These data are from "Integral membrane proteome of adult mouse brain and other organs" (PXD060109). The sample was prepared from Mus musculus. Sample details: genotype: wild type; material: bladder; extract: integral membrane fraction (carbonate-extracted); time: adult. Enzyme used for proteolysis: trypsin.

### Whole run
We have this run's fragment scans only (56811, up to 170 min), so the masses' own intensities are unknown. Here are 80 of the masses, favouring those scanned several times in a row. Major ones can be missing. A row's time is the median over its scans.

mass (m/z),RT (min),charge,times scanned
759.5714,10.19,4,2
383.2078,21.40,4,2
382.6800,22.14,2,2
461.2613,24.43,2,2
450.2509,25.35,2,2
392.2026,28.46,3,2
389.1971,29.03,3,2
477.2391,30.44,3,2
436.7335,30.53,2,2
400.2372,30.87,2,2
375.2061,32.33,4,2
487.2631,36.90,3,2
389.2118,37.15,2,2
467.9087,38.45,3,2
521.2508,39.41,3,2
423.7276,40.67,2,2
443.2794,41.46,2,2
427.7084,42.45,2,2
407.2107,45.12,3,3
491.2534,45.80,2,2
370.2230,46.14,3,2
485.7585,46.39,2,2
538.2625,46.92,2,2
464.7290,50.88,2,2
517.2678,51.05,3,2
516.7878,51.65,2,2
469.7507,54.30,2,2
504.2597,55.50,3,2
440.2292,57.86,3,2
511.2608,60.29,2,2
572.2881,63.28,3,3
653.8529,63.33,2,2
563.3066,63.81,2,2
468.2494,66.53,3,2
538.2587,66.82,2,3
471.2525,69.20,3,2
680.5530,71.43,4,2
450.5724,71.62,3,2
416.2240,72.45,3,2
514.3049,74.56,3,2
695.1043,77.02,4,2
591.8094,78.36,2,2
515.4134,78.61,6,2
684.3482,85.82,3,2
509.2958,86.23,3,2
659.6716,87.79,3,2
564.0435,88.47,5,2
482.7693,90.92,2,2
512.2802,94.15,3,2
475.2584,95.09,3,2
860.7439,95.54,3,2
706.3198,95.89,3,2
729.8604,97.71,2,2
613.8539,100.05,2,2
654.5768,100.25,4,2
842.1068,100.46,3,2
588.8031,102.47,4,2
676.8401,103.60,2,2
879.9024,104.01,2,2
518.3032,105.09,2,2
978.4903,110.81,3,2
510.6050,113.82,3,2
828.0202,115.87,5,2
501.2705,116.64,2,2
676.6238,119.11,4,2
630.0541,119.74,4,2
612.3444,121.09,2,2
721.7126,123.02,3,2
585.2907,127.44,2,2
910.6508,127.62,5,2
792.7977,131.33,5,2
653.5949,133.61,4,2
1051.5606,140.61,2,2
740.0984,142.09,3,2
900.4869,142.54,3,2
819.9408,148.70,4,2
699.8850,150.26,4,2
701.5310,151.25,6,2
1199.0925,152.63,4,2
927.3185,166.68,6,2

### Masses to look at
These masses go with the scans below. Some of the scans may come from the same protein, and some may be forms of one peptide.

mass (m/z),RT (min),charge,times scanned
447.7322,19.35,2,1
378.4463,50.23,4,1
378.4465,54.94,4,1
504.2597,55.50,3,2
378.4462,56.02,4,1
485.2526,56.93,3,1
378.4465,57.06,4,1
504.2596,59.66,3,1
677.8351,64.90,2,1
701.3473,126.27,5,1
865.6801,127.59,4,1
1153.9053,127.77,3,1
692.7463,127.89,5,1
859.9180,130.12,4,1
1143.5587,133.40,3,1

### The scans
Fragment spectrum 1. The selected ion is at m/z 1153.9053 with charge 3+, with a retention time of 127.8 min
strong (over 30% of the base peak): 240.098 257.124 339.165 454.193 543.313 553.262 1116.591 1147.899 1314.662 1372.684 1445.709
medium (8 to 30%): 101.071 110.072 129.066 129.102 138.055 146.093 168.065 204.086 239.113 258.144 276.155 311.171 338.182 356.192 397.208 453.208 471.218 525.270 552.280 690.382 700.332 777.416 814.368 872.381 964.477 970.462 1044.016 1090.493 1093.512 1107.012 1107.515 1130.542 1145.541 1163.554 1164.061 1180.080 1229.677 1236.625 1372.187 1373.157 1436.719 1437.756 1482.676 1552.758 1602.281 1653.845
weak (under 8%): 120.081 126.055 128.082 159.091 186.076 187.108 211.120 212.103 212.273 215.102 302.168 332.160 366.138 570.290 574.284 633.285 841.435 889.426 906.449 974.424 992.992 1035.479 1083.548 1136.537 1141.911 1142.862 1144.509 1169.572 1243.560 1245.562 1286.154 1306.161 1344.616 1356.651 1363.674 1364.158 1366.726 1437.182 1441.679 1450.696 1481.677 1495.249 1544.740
Interpretation: QQVDVFDGVLVC[Propionamide]TGHHTDAHLPLESFPGIEK (confidence 75%)
Protein: Flavin-containing monooxygenase 5 (Fmo5, P97872), if the peptide is right
Peak labels:
  276.155 y2 +EK
  543.313 y5 +PGI
  690.382 y6 +F
  777.416 y7 +S
  906.449 y8 +E
  1116.591 y10 +PL
  1229.677 y11 +L
  1366.726 y12 +H
  1437.756 y13 +A
  1653.845 y15 +TD
  964.477 y17++ +HH
  992.992 y18++ +G
  1130.542 y20++ +C[Propionamide]T
  1180.080 y21++ +V
  1236.625 y22++ +L
  1286.154 y23++ +V
  1314.662 y24++ +G
  1372.187 y25++ +D
  1445.709 y26++ +F
  1495.249 y27++ +V
  1552.758 y28++ +D
  1602.281 y29++ +V
  257.124 b2 +QQ
  356.192 b3 +V
  471.218 b4 +D
  570.290 b5 +V
  129.102 y1-H2O
  258.144 y2-H2O
  889.426 y8-NH3
  1306.161 y24-NH3++
  1363.674 y25-NH3++
  1436.719 y26-H2O++
  1437.182 y26-NH3++
  239.113 b2-H2O
  240.098 b2-NH3
  338.182 b3-H2O
  339.165 b3-NH3
  453.208 b4-H2O
  454.193 b4-NH3
  552.280 b5-H2O
  553.262 b5-NH3
  700.332 b6-NH3
  814.368 b7-H2O
  872.381 b8-NH3
  970.462 b9-H2O
  1083.548 b10-H2O
  1356.651 b12-H2O
  1107.012 b20-H2O++
  1107.515 b20-NH3++
  1163.554 b21-H2O++
  1450.696 b26-NH3++
  101.071 a1
  1147.899 prec-H2O+++
  187.108 int(VD-CO)
  215.102 int(VD)
  332.160 int(SFP)
  397.208 int(PGIE)
  574.284 int(PLESF)
  110.072 immonium H
  120.081 immonium F
  1164.061 b21-H2O++ isotope
  1372.684 y25++ isotope

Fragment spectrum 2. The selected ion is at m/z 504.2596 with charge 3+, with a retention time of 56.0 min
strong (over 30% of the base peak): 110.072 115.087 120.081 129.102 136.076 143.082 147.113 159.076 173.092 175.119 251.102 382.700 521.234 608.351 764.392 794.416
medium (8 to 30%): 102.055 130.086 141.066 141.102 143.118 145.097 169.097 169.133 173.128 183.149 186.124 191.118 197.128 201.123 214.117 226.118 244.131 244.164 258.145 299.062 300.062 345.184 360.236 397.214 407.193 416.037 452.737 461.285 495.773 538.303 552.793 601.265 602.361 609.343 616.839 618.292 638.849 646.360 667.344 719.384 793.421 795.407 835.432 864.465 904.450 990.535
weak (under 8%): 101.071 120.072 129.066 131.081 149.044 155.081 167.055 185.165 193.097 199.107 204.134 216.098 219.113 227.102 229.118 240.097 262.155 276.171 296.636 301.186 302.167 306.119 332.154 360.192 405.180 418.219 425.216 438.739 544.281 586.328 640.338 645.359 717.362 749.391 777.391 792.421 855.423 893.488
Interpretation: DYKNPVE[Carbamidomethyl]FTGKR (confidence 90%)
Protein: Flavin-containing monooxygenase 5 (Fmo5, P97872)
Peak labels:
  175.119 y1 +R
  360.236 y3 +GK
  461.285 y4 +T
  608.351 y5 +F
  794.416 y6 +E[Carbamidomethyl]
  893.488 y7 +V
  990.535 y8 +P
  495.773 y8++
  552.793 y9++ +N
  616.839 y10++ +K
  407.193 b3 +DYK
  521.234 b4 +N
  618.292 b5 +P
  717.362 b6 +V
  777.391 y6-NH3
  438.739 y7-NH3++
  544.281 y9-NH3++
  601.265 b5-NH3
  251.102 a2
  120.081 immonium F
  136.076 immonium Y

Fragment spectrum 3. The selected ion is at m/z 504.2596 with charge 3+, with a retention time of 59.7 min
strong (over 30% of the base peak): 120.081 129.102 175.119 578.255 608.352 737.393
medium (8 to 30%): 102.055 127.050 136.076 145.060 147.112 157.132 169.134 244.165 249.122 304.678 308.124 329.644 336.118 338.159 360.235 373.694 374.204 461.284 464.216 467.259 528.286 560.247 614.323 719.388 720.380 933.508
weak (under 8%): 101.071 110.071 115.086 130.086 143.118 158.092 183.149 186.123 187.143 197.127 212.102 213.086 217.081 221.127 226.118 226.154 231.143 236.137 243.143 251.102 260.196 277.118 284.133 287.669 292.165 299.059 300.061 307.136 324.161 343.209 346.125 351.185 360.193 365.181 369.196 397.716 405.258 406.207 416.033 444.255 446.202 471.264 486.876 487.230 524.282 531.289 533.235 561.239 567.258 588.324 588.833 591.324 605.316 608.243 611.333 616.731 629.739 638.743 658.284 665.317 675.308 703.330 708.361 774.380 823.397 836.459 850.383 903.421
The same precursor as scan 2, but 4 min later. A modification may sit on another residue here, which would move the fragments between the two sites. Shared peaks include scan 2's y1, y3, y4 and y5.
Interpretation: [Carbamidomethyl]-DYKNPVEFTGKR (confidence 55%) or D[Carbamidomethyl]YKNPVEFTGKR (confidence 20%)
The doubt is over which residue is modified.
Protein: Flavin-containing monooxygenase 5 (Fmo5, P97872), if the peptide is right
Peak labels (top candidate):
  175.119 y1 +R
  360.235 y3 +GK
  461.284 y4 +T
  231.143 y4++
  608.352 y5 +F
  304.678 y5++
  737.393 y6 +E
  369.196 y6++
  836.459 y7 +V
  933.508 y8 +P
  467.259 y8++
  524.282 y9++ +N
  588.324 y10++ +K
  336.118 b2 +[Carbamidomethyl]-DY
  464.216 b3 +K
  578.255 b4 +N
  675.308 b5 +P
  338.159 b5++
  774.380 b6 +V
  903.421 b7 +E
  158.092 y1-NH3
  343.209 y3-NH3
  444.255 y4-NH3
  591.324 y5-NH3
  719.388 y6-H2O
  360.193 y6-H2O++
  446.202 b3-H2O
  560.247 b4-H2O
  658.284 b5-NH3
  329.644 b5-NH3++
  567.258 b9-H2O++
  145.060 a1
  308.124 a2
  169.134 int(PV-CO)
  186.123 int(GK)
  197.127 int(PV)
  212.102 int(NP)
  221.127 int(FT-CO)
  243.143 int(KN)
  249.122 int(FT)
  277.118 int(EF)
  292.165 int(YK)
  406.207 int(YKN)
  102.055 immonium E
  120.081 immonium F
  136.076 immonium Y

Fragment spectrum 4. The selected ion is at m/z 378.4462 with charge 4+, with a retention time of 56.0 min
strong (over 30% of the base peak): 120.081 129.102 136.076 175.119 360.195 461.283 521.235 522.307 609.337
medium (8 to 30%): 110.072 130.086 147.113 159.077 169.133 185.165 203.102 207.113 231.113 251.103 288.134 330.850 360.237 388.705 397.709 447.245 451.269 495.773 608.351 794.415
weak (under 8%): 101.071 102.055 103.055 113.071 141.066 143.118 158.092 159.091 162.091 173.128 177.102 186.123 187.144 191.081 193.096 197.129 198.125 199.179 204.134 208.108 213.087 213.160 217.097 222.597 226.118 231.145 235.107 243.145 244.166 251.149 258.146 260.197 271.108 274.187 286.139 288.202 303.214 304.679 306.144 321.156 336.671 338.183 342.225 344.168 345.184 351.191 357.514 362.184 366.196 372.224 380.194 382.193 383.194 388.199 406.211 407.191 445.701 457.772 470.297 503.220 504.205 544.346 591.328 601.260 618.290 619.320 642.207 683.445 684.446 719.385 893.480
The same neutral mass as scan 2, at another charge and at about the same time. The peaks in common include that scan's b5, y1, y3, y4, y5, y6, y7 and y8++.
Interpretation: DYKNPVE[Carbamidomethyl]FTGKR (confidence 90%)
Protein: Flavin-containing monooxygenase 5 (Fmo5, P97872)
Peak labels:
  175.119 y1 +R
  303.214 y2 +K
  360.237 y3 +G
  461.283 y4 +T
  231.145 y4++
  608.351 y5 +F
  304.679 y5++
  794.415 y6 +E[Carbamidomethyl]
  397.709 y6++
  893.480 y7 +V
  447.245 y7++
  495.773 y8++ +P
  330.850 y8+++
  407.191 b3 +DYK
  521.235 b4 +N
  618.290 b5 +P
  158.092 y1-NH3
  342.225 y3-H2O
  591.328 y5-NH3
  388.705 y6-H2O++
  503.220 b4-H2O
  504.205 b4-NH3
  601.260 b5-NH3
  251.103 a2
  141.066 int(TG-H2O)
  159.077 int(TG)
  169.133 int(PV-CO)
  186.123 int(GK)
  197.129 int(PV)
  243.145 int(KN)
  258.146 int(VE[Carbamidomethyl]-CO)
  286.139 int(VE[Carbamidomethyl])
  288.134 int(FTG-H2O)
  306.144 int(FTG)
  383.194 int(PVE[Carbamidomethyl])
  406.211 int(YKN)
  120.081 immonium F
  136.076 immonium Y

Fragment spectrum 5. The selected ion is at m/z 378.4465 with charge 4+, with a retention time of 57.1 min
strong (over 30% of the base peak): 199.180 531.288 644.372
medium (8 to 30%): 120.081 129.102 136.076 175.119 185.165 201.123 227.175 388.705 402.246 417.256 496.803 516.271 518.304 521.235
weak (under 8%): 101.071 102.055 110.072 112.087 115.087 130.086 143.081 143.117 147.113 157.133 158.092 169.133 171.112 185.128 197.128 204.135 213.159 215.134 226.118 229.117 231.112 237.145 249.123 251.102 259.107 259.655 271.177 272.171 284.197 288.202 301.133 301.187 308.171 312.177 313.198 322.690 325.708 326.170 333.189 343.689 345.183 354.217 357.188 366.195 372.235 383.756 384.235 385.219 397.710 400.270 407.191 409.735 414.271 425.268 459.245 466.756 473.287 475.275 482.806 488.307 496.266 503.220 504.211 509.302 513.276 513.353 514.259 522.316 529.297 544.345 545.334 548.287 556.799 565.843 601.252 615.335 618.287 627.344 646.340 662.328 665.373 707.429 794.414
Same neutral mass as scan 2, at another charge. A modification may sit on another residue here, which would move the fragments between the two sites. The peaks in common include that scan's b3, b4, b5, y1 and y6.
Interpretation: DYKNPVEFTGK[Carbamidomethyl]R (confidence 75%)
Protein: Flavin-containing monooxygenase 5 (Fmo5, P97872), if the peptide is right
Peak labels:
  175.119 y1 +R
  417.256 y3 +GK[Carbamidomethyl]
  518.304 y4 +T
  259.655 y4++
  665.373 y5 +F
  333.189 y5++
  794.414 y6 +E
  397.710 y6++
  407.191 b3 +DYK
  521.235 b4 +N
  618.287 b5 +P
  158.092 y1-NH3
  388.705 y6-H2O++
  503.220 b4-H2O
  504.211 b4-NH3
  301.133 b5-NH3++
  251.102 a2
  326.170 int(PVE)
  102.055 immonium E
  112.087 immonium R-NH3
  120.081 immonium F
  136.076 immonium Y

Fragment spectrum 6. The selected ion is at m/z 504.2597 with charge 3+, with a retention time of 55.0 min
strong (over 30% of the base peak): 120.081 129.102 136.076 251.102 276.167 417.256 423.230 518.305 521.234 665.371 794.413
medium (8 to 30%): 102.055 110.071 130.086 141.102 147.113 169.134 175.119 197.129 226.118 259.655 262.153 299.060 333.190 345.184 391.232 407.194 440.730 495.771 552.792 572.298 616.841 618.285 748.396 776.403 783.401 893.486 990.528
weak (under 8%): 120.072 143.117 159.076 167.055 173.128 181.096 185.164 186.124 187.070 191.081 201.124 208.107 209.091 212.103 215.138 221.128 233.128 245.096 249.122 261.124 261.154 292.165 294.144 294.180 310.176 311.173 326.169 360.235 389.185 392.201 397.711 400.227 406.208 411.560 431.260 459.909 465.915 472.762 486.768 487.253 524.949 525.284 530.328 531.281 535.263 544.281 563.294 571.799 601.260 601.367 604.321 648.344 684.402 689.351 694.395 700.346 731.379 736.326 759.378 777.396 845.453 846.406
Same precursor as scan 2. A modification may sit on another residue here, which would move the fragments between the two sites. The peaks in common include that scan's b5, y1, y6, y7, y8, y8++, y9++ and y10++.
Interpretation: DYKNPVEFTGK[Carbamidomethyl]R (confidence 90%)
Protein: Flavin-containing monooxygenase 5 (Fmo5, P97872)
Peak labels:
  175.119 y1 +R
  360.235 y2 +K[Carbamidomethyl]
  417.256 y3 +G
  518.305 y4 +T
  259.655 y4++
  665.371 y5 +F
  333.190 y5++
  794.413 y6 +E
  397.711 y6++
  893.486 y7 +V
  990.528 y8 +P
  495.771 y8++
  552.792 y9++ +N
  616.841 y10++ +K
  411.560 y10+++
  465.915 y11+++ +Y
  407.194 b3 +DYK
  521.234 b4 +N
  261.124 b4++
  618.285 b5 +P
  846.406 b7 +VE
  400.227 y3-NH3
  648.344 y5-NH3
  776.403 y6-H2O
  777.396 y6-NH3
  486.768 y8-H2O++
  487.253 y8-NH3++
  544.281 y9-NH3++
  389.185 b3-H2O
  601.260 b5-NH3
  251.102 a2
  159.076 int(TG)
  169.134 int(PV-CO)
  197.129 int(PV)
  212.103 int(NP)
  221.128 int(FT-CO)
  249.122 int(FT)
  292.165 int(YK)
  311.173 int(NPV)
  326.169 int(PVE)
  406.208 int(YKN)
  102.055 immonium E
  120.081 immonium F
  136.076 immonium Y

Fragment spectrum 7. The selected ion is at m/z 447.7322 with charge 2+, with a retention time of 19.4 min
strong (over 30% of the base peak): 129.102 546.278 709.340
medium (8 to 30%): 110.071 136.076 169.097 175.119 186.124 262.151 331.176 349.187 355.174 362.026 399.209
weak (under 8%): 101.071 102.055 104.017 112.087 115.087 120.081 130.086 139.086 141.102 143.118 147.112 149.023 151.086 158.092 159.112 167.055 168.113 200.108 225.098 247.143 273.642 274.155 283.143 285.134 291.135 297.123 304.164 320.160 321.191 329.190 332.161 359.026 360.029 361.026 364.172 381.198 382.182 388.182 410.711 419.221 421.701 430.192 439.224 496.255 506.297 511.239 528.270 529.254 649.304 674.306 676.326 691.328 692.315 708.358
Interpretation: GKYFHSR (confidence 99%)
Protein: Flavin-containing monooxygenase 5 (Fmo5, P97872)
Peak labels:
  175.119 y1 +R
  262.151 y2 +S
  399.209 y3 +H
  546.278 y4 +F
  273.642 y4++
  709.340 y5 +Y
  355.174 y5++
  419.221 y6++ +K
  186.124 b2 +GK
  349.187 b3 +Y
  496.255 b4 +F
  158.092 y1-NH3
  381.198 y3-H2O
  382.182 y3-NH3
  528.270 y4-H2O
  529.254 y4-NH3
  691.328 y5-H2O
  692.315 y5-NH3
  410.711 y6-NH3++
  168.113 b2-H2O
  169.097 b2-NH3
  331.176 b3-H2O
  332.161 b3-NH3
  321.191 a3
  225.098 int(HS)
  285.134 int(FH)
  110.071 immonium H
  112.087 immonium R-NH3
  120.081 immonium F
  136.076 immonium Y

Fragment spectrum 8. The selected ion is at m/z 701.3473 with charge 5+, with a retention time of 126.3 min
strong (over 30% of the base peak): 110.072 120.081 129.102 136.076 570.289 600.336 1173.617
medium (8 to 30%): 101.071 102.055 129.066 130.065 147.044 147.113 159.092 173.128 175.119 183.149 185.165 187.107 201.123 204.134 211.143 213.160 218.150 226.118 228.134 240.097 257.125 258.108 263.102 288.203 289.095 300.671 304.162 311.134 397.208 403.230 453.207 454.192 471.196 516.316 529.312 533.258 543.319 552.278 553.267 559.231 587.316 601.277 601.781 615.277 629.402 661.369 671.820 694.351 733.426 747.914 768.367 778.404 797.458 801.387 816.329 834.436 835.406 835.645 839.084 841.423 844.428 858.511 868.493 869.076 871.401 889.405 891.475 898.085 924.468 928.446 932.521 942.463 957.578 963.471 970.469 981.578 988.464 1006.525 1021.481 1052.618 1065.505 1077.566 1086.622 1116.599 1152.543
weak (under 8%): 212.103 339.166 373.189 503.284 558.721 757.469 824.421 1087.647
Interpretation: QQVDVFDGVLVC[Carbamidomethyl]TGHHTDAHLPLESFPGIE[Carbamidomethyl]K (confidence 35%)
Protein: Flavin-containing monooxygenase 5 (Fmo5, P97872), if the peptide is right
Peak labels:
  147.113 y1 +K
  503.284 y4 +GIE[Carbamidomethyl]
  600.336 y5 +P
  300.671 y5++
  834.436 y7 +SF
  963.471 y8 +E
  1173.617 y10 +PL
  587.316 y10++
  924.468 y16++
  768.367 y20+++
  801.387 y21+++ +V
  839.084 y22+++ +L
  257.125 b2 +QQ
  570.289 b5 +VDV
  889.405 b8 +FDG
  129.102 y1-H2O
  240.097 b2-NH3
  339.166 b3-NH3
  453.207 b4-H2O
  454.192 b4-NH3
  552.278 b5-H2O
  553.267 b5-NH3
  871.401 b8-H2O
  970.469 b9-H2O
  101.071 a1
  373.189 int(LVC[Carbamidomethyl])
  102.055 immonium E
  110.072 immonium H
  120.081 immonium F

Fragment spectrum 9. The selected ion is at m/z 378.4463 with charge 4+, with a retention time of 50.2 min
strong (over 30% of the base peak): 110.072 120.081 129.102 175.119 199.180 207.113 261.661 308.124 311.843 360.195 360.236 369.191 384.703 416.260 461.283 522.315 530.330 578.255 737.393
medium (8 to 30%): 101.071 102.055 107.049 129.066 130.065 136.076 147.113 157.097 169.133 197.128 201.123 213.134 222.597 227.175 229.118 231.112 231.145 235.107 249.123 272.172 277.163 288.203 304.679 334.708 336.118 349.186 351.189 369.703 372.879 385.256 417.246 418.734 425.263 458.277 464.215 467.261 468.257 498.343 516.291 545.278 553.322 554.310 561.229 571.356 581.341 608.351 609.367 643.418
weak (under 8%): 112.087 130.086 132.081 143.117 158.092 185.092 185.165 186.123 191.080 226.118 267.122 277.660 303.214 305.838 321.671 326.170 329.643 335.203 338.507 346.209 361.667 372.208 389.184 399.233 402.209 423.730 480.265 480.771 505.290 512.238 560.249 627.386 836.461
Interpretation: [Carbamidomethyl]-DYKNPVEFTGKR (confidence 40%) or D[Carbamidomethyl]YKNPVEFTGKR (confidence 25%) or DYK[Carbamidomethyl]NPVEFTGKR (confidence 5%)
The doubt is over which residue is modified.
Protein: Flavin-containing monooxygenase 5 (Fmo5, P97872), if the peptide is right
Peak labels (top candidate):
  175.119 y1 +R
  303.214 y2 +K
  360.236 y3 +G
  461.283 y4 +T
  231.145 y4++
  608.351 y5 +F
  304.679 y5++
  737.393 y6 +E
  836.461 y7 +V
  418.734 y7++
  467.261 y8++ +P
  311.843 y8+++
  336.118 b2 +[Carbamidomethyl]-DY
  464.215 b3 +K
  578.255 b4 +N
  158.092 y1-NH3
  360.195 y6-H2O++
  560.249 b4-H2O
  561.229 b4-NH3
  329.643 b5-NH3++
  308.124 a2
  326.170 int(PVE)
  102.055 immonium E
  112.087 immonium R-NH3
  120.081 immonium F
  136.076 immonium Y

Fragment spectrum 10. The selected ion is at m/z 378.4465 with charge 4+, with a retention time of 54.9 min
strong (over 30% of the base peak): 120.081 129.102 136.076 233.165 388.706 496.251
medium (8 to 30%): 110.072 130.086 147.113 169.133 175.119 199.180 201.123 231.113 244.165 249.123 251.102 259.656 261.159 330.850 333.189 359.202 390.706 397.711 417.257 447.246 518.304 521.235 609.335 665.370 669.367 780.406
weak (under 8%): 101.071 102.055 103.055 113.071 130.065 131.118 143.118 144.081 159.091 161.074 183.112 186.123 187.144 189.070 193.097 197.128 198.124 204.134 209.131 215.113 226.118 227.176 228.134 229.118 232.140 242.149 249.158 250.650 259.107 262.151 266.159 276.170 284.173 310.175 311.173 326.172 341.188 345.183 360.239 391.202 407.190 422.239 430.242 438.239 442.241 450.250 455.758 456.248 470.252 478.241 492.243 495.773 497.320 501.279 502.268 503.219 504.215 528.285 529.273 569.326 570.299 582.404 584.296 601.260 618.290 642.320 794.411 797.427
Same neutral mass as scan 2, in a different charge state. A modification may sit on another residue here, which would move the fragments between the two sites. The peaks in common include scan 2's b3, b4, b5, y1, y6 and y8++.
Interpretation: DYKNPVEFTGK[Carbamidomethyl]R (confidence 70%)
Protein: Flavin-containing monooxygenase 5 (Fmo5, P97872), if the peptide is right
Peak labels:
  175.119 y1 +R
  360.239 y2 +K[Carbamidomethyl]
  417.257 y3 +G
  209.131 y3++
  518.304 y4 +T
  259.656 y4++
  665.370 y5 +F
  333.189 y5++
  794.411 y6 +E
  397.711 y6++
  447.246 y7++ +V
  495.773 y8++ +P
  330.850 y8+++
  407.190 b3 +DYK
  521.235 b4 +N
  618.290 b5 +P
  501.279 y4-NH3
  250.650 y4-H2O++
  388.706 y6-H2O++
  438.239 y7-H2O++
  503.219 b4-H2O
  504.215 b4-NH3
  601.260 b5-NH3
  251.102 a2
  169.133 int(PV-CO)
  197.128 int(PV)
  201.123 int(VE-CO)
  229.118 int(VE)
  231.113 int(FT-H2O)
  249.123 int(FT)
  311.173 int(NPV)
  326.172 int(PVE)
  102.055 immonium E
  120.081 immonium F
  136.076 immonium Y

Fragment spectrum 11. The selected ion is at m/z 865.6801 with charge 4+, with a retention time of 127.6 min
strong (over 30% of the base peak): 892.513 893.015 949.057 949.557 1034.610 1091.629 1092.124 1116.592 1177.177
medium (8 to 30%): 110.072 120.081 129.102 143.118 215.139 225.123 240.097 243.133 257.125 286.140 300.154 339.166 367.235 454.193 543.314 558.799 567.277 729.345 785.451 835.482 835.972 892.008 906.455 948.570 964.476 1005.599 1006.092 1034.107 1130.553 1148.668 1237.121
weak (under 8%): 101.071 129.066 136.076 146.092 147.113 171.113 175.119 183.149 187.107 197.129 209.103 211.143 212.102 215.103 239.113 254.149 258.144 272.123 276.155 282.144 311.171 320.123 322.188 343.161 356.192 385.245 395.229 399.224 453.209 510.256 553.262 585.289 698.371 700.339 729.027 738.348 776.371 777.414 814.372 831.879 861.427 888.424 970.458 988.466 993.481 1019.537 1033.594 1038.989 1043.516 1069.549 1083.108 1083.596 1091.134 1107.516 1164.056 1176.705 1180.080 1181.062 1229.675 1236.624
Interpretation: QQVDVFDGVLVC[Propionamide]TGHHTDAHLPLESFPGIEK (confidence 85%)
Protein: Flavin-containing monooxygenase 5 (Fmo5, P97872)
Peak labels:
  147.113 y1 +K
  276.155 y2 +E
  543.314 y5 +PGI
  777.414 y7 +SF
  906.455 y8 +E
  1019.537 y9 +L
  1116.592 y10 +P
  558.799 y10++
  1229.675 y11 +L
  964.476 y17++
  1043.516 y19++ +TG
  1130.553 y20++ +C[Propionamide]
  1180.080 y21++ +V
  1236.624 y22++ +L
  257.125 b2 +QQ
  356.192 b3 +V
  988.466 b9
  129.102 y1-H2O
  258.144 y2-H2O
  239.113 b2-H2O
  240.097 b2-NH3
  339.166 b3-NH3
  453.209 b4-H2O
  454.193 b4-NH3
  553.262 b5-NH3
  700.339 b6-NH3
  814.372 b7-H2O
  970.458 b9-H2O
  1038.989 b19-NH3++
  1107.516 b20-NH3++
  1164.056 b21-NH3++
  101.071 a1
  861.427 prec-NH3++++
  272.123 int(DGV)
  282.144 int(GIE-H2O)
  300.154 int(GIE)
  320.123 int(FDG)
  322.188 int(AHL)
  343.161 int(QVD)
  110.072 immonium H
  120.081 immonium F
  1237.121 y22++ isotope

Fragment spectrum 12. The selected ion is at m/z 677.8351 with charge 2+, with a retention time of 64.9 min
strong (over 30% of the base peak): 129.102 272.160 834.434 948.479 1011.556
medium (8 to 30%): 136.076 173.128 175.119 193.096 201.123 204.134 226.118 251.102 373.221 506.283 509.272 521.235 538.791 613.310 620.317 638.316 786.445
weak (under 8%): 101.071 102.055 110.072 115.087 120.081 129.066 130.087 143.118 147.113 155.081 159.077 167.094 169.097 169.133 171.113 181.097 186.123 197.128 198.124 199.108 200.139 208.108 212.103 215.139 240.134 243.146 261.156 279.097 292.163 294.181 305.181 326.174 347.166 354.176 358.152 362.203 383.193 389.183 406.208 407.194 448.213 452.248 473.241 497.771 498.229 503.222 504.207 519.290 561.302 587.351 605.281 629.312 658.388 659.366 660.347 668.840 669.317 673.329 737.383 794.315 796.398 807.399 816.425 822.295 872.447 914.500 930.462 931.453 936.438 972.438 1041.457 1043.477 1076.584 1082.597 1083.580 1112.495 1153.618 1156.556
Compared with scan 4, the neutral mass is about 156.10 Da lighter. Recurring here: that scan's b3 and b4. Moved by the same mass: that scan's y2 to 147.113 (y1 here), y3 to 204.134 (y2 here), y4 to 305.181 (y3 here), y5 to 452.248 (y4 here), y6 to 638.316 (y5 here).
Interpretation: DYKNPVE[Carbamidomethyl]FTGK (confidence 65%)
Protein: Flavin-containing monooxygenase 5 (Fmo5, P97872), if the peptide is right
Peak labels:
  147.113 y1 +K
  204.134 y2 +G
  305.181 y3 +T
  452.248 y4 +F
  638.316 y5 +E[Carbamidomethyl]
  737.383 y6 +V
  834.434 y7 +P
  948.479 y8 +N
  538.791 y9++ +K
  620.317 y10++ +Y
  279.097 b2 +DY
  407.194 b3 +K
  521.235 b4 +N
  129.102 y1-H2O
  130.087 y1-NH3
  186.123 y2-H2O
  816.425 y7-H2O
  930.462 y8-H2O
  931.453 y8-NH3
  389.183 b3-H2O
  503.222 b4-H2O
  504.207 b4-NH3
  251.102 a2
  669.317 prec-NH3++
  383.193 int(PVE[Carbamidomethyl])
  406.208 int(YKN)
  120.081 immonium F
  136.076 immonium Y

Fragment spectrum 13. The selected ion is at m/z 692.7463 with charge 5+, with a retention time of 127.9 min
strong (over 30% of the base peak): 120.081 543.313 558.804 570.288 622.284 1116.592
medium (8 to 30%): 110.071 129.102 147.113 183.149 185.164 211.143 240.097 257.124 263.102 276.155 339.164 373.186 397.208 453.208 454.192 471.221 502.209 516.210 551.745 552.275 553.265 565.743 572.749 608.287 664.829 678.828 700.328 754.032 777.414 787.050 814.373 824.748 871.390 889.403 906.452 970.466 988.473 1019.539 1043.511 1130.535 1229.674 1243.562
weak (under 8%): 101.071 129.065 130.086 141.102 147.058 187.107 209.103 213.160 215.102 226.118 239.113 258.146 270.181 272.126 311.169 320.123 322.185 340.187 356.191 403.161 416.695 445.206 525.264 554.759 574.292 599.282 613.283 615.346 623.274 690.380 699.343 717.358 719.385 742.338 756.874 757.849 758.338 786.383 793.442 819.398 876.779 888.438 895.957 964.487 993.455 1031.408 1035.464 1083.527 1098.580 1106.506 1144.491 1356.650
Same neutral mass as scan 11, in a different charge state and at about the same time. Recurring here: scan 11's y8, y9, y10, y10++, y11, y17++, y19++ and y20++.
Interpretation: QQVDVFDGVLVC[Propionamide]TGHHTDAHLPLESFPGIEK (confidence 85%)
Protein: Flavin-containing monooxygenase 5 (Fmo5, P97872)
Peak labels:
  147.113 y1 +K
  276.155 y2 +E
  543.313 y5 +PGI
  690.380 y6 +F
  777.414 y7 +S
  906.452 y8 +E
  1019.539 y9 +L
  1116.592 y10 +P
  558.804 y10++
  1229.674 y11 +L
  615.346 y11++
  719.385 y13++ +AH
  895.957 y16++ +HTD
  964.487 y17++ +H
  1043.511 y19++ +TG
  1130.535 y20++ +C[Propionamide]
  754.032 y20+++
  787.050 y21+++ +V
  824.748 y22+++ +L
  876.779 y24+++ +GV
  257.124 b2 +QQ
  356.191 b3 +V
  471.221 b4 +D
  570.288 b5 +V
  717.358 b6 +F
  889.403 b8 +DG
  988.473 b9 +V
  129.102 y1-H2O
  130.086 y1-NH3
  258.146 y2-H2O
  888.438 y8-H2O
  1098.580 y10-H2O
  239.113 b2-H2O
  240.097 b2-NH3
  339.164 b3-NH3
  453.208 b4-H2O
  454.192 b4-NH3
  552.275 b5-H2O
  553.265 b5-NH3
  699.343 b6-H2O
  700.328 b6-NH3
  814.373 b7-H2O
  871.390 b8-H2O
  970.466 b9-H2O
  1356.650 b12-H2O
  101.071 a1
  183.149 int(LP-CO)
  185.164 int(VL-CO)
  187.107 int(VD-CO)
  209.103 int(AH)
  211.143 int(LP)
  213.160 int(VL)
  215.102 int(VD)
  263.102 int(FD)
  270.181 int(GVL)
  272.126 int(DGV)
  320.123 int(FDG)
  322.185 int(AHL)
  340.187 int(PLE)
  397.208 int(PGIE)
  110.071 immonium H
  120.081 immonium F

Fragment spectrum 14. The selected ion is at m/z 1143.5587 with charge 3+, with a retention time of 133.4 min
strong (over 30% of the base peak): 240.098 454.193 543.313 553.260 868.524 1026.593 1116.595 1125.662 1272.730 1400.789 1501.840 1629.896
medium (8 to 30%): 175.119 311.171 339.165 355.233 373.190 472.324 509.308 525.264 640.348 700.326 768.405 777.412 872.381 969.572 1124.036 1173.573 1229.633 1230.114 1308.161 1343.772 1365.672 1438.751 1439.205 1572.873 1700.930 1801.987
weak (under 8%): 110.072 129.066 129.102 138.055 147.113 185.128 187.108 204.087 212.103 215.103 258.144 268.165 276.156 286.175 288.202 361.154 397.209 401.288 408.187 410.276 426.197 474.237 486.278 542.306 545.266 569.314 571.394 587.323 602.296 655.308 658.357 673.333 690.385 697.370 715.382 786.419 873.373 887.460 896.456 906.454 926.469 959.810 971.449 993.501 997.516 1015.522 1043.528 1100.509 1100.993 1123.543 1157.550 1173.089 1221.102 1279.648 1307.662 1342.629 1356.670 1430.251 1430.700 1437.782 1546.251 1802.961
Compared with scan 11, the neutral mass is about 31.04 Da lighter. Shared peaks include that scan's y1, y2, y5, y7, y8, y10 and y19++.
Interpretation: [Gln->pyro-Glu]-QQVDVFDGVLVC[Carbamidomethyl]TGHHTDAHLPLESFPGIEK (confidence 99%)
Protein: Flavin-containing monooxygenase 5 (Fmo5, P97872)
Peak labels:
  147.113 y1 +K
  276.156 y2 +E
  543.313 y5 +PGI
  690.385 y6 +F
  777.412 y7 +S
  906.454 y8 +E
  1116.595 y10 +PL
  1437.782 y13 +AHL
  1043.528 y19++
  1123.543 y20++ +C[Carbamidomethyl]
  1173.089 y21++ +V
  1229.633 y22++ +L
  1307.662 y24++ +GV
  240.098 b2 +[Gln->pyro-Glu]-QQ
  339.165 b3 +V
  454.193 b4 +D
  553.260 b5 +V
  700.326 b6 +F
  872.381 b8 +DG
  971.449 b9 +V
  1100.509 b20++
  129.102 y1-H2O
  258.144 y2-H2O
  768.405 y14-NH3++
  887.460 y16-NH3++
  1221.102 y22-NH3++
  1356.670 y25-NH3++
  212.103 a2
  311.171 a3
  426.197 a4
  525.264 a5
  268.165 int(PGI)
  361.154 int(VC[Carbamidomethyl]T)
  373.190 int(LVC[Carbamidomethyl])
  397.209 int(PGIE)
  474.237 int(LVC[Carbamidomethyl]T)
  110.072 immonium H
  1124.036 y20++ isotope
Probable second peptide in the scan: ALIGMTAGATGAFVGTPAEVALIR, charge 2, m/z 1144.13; its peaks: y1 175.119, b2 185.128, y2 288.202, b4 355.233, y3 401.288, y4 472.324, b5 486.278, y5 571.394, b6 587.323, b7 658.357, b8 715.382, b9 786.419, y8 868.524, y9 969.572, b12 1015.522, y10 1026.593, y11 1125.662, y12 1272.730, y13 1343.772, y14 1400.789, y15 1501.840, y16 1572.873, y17 1629.896, y18 1700.930, y19 1801.987

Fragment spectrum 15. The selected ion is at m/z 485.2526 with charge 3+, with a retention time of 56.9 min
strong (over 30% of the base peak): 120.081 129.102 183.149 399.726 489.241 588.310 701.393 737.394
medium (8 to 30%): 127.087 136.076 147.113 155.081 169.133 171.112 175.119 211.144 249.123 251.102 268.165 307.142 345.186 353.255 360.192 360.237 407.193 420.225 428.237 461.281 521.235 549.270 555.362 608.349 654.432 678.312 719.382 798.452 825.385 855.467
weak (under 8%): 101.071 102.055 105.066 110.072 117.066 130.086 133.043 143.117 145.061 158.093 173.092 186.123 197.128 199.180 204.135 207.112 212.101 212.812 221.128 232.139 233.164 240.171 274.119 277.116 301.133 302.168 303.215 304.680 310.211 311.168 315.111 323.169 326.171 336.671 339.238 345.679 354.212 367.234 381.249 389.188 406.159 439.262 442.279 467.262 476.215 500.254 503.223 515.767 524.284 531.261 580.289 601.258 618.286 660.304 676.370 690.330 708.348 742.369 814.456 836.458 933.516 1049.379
Compared with scan 4, this peptide measures about 57.02 Da lighter. The peaks in common include scan 4's b4, b5, y1, y2, y3, y4, y5 and y5++. Shifted by that mass, divided by the ion's charge: scan 4's y6 to 737.394, y7 to 836.458, y8++ to 467.262.
Interpretation: DYKNPVEFTGKR (confidence 99%)
Protein: Flavin-containing monooxygenase 5 (Fmo5, P97872)
Peak labels:
  175.119 y1 +R
  303.215 y2 +K
  360.237 y3 +G
  461.281 y4 +T
  608.349 y5 +F
  304.680 y5++
  737.394 y6 +E
  836.458 y7 +V
  933.516 y8 +P
  467.262 y8++
  524.284 y9++ +N
  407.193 b3 +DYK
  521.235 b4 +N
  618.286 b5 +P
  158.093 y1-NH3
  719.382 y6-H2O
  360.192 y6-H2O++
  515.767 y9-NH3++
  389.188 b3-H2O
  503.223 b4-H2O
  601.258 b5-NH3
  301.133 b5-NH3++
  251.102 a2
  326.171 int(PVE)
  102.055 immonium E
  120.081 immonium F
  136.076 immonium Y

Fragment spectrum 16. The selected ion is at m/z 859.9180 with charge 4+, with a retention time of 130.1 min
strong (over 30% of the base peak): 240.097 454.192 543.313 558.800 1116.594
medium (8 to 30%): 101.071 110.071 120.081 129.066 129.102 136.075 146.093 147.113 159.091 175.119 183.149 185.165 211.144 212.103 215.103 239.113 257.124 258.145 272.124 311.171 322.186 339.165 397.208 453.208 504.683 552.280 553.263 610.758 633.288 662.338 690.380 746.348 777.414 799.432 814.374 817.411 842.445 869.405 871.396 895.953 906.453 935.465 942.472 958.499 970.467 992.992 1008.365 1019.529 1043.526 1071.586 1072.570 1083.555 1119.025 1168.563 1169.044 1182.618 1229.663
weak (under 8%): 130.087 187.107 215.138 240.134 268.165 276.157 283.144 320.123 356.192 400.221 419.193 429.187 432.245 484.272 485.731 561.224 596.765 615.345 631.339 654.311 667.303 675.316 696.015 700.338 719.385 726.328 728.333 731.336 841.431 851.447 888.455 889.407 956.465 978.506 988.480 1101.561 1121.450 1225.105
Relative to scan 14, the neutral mass is about 7.99 Da heavier. Shared peaks include that scan's y1, y2, y5, y6, y7, y8, y10 and y19++.
Interpretation: QQVDVFDGVLVC[Trioxidation]TGHHTDAHLPLESFPGIEK (confidence 90%)
Protein: Flavin-containing monooxygenase 5 (Fmo5, P97872)
Peak labels:
  147.113 y1 +K
  276.157 y2 +E
  543.313 y5 +PGI
  690.380 y6 +F
  777.414 y7 +S
  906.453 y8 +E
  1019.529 y9 +L
  1116.594 y10 +P
  558.800 y10++
  1229.663 y11 +L
  615.345 y11++
  719.385 y13++ +AH
  895.953 y16++ +HTD
  992.992 y18++ +GH
  662.338 y18+++
  1043.526 y19++ +T
  696.015 y19+++
  1119.025 y20++ +C[Trioxidation]
  746.348 y20+++
  1168.563 y21++ +V
  1225.105 y22++ +L
  956.465 y26+++
  257.124 b2 +QQ
  356.192 b3 +V
  889.407 b8
  988.480 b9 +V
  1101.561 b10 +L
  667.303 b18+++
  129.102 y1-H2O
  130.087 y1-NH3
  258.145 y2-H2O
  888.455 y8-H2O
  239.113 b2-H2O
  240.097 b2-NH3
  339.165 b3-NH3
  453.208 b4-H2O
  454.192 b4-NH3
  552.280 b5-H2O
  553.263 b5-NH3
  700.338 b6-NH3
  814.374 b7-H2O
  871.396 b8-H2O
  970.467 b9-H2O
  1083.555 b10-H2O
  1182.618 b11-H2O
  101.071 a1
  183.149 int(LP-CO)
  187.107 int(VD-CO)
  211.144 int(LP)
  215.103 int(VD)
  268.165 int(PGI)
  272.124 int(DGV)
  320.123 int(FDG)
  322.186 int(AHL)
  397.208 int(PGIE)
  419.193 int(VFDG)
  110.071 immonium H
  120.081 immonium F

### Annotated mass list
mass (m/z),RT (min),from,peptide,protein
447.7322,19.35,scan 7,GKYFHSR,Fmo5
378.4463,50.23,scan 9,[Carbamidomethyl]-DYKNPVEFTGKR (only a guess),"Fmo5, if the peptide is right"
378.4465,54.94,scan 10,DYKNPVEFTGK[Carbamidomethyl]R (uncertain),"Fmo5, if the peptide is right"
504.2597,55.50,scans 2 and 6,DYKNPVE[Carbamidomethyl]FTGKR,Fmo5
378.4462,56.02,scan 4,DYKNPVE[Carbamidomethyl]FTGKR,Fmo5
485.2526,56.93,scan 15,DYKNPVEFTGKR,Fmo5
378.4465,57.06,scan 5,DYKNPVEFTGK[Carbamidomethyl]R (uncertain),"Fmo5, if the peptide is right"
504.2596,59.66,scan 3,[Carbamidomethyl]-DYKNPVEFTGKR (uncertain),"Fmo5, if the peptide is right"
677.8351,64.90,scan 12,DYKNPVE[Carbamidomethyl]FTGK (uncertain),"Fmo5, if the peptide is right"
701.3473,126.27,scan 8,QQVDVFDGVLVC[Carbamidomethyl]TGHHTDAHLPLESFPGIE[Carbamidomethyl]K (only a guess),"Fmo5, if the peptide is right"
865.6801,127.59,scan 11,QQVDVFDGVLVC[Propionamide]TGHHTDAHLPLESFPGIEK,Fmo5
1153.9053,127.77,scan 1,QQVDVFDGVLVC[Propionamide]TGHHTDAHLPLESFPGIEK (uncertain),"Fmo5, if the peptide is right"
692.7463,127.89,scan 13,QQVDVFDGVLVC[Propionamide]TGHHTDAHLPLESFPGIEK,Fmo5
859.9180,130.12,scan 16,QQVDVFDGVLVC[Trioxidation]TGHHTDAHLPLESFPGIEK,Fmo5
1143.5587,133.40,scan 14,[Gln->pyro-Glu]-QQVDVFDGVLVC[Carbamidomethyl]TGHHTDAHLPLESFPGIEK,Fmo5

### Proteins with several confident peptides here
- Scans 2, 4, 6, 7, 11, 13, 14, 15 and 16: 3 peptides of Flavin-containing monooxygenase 5 (Fmo5, P97872). These scans cover residues 136-166 and 169-187 of its 533 residues. Scans 1, 3, 5, 8, 9, 10 and 12 may belong here too.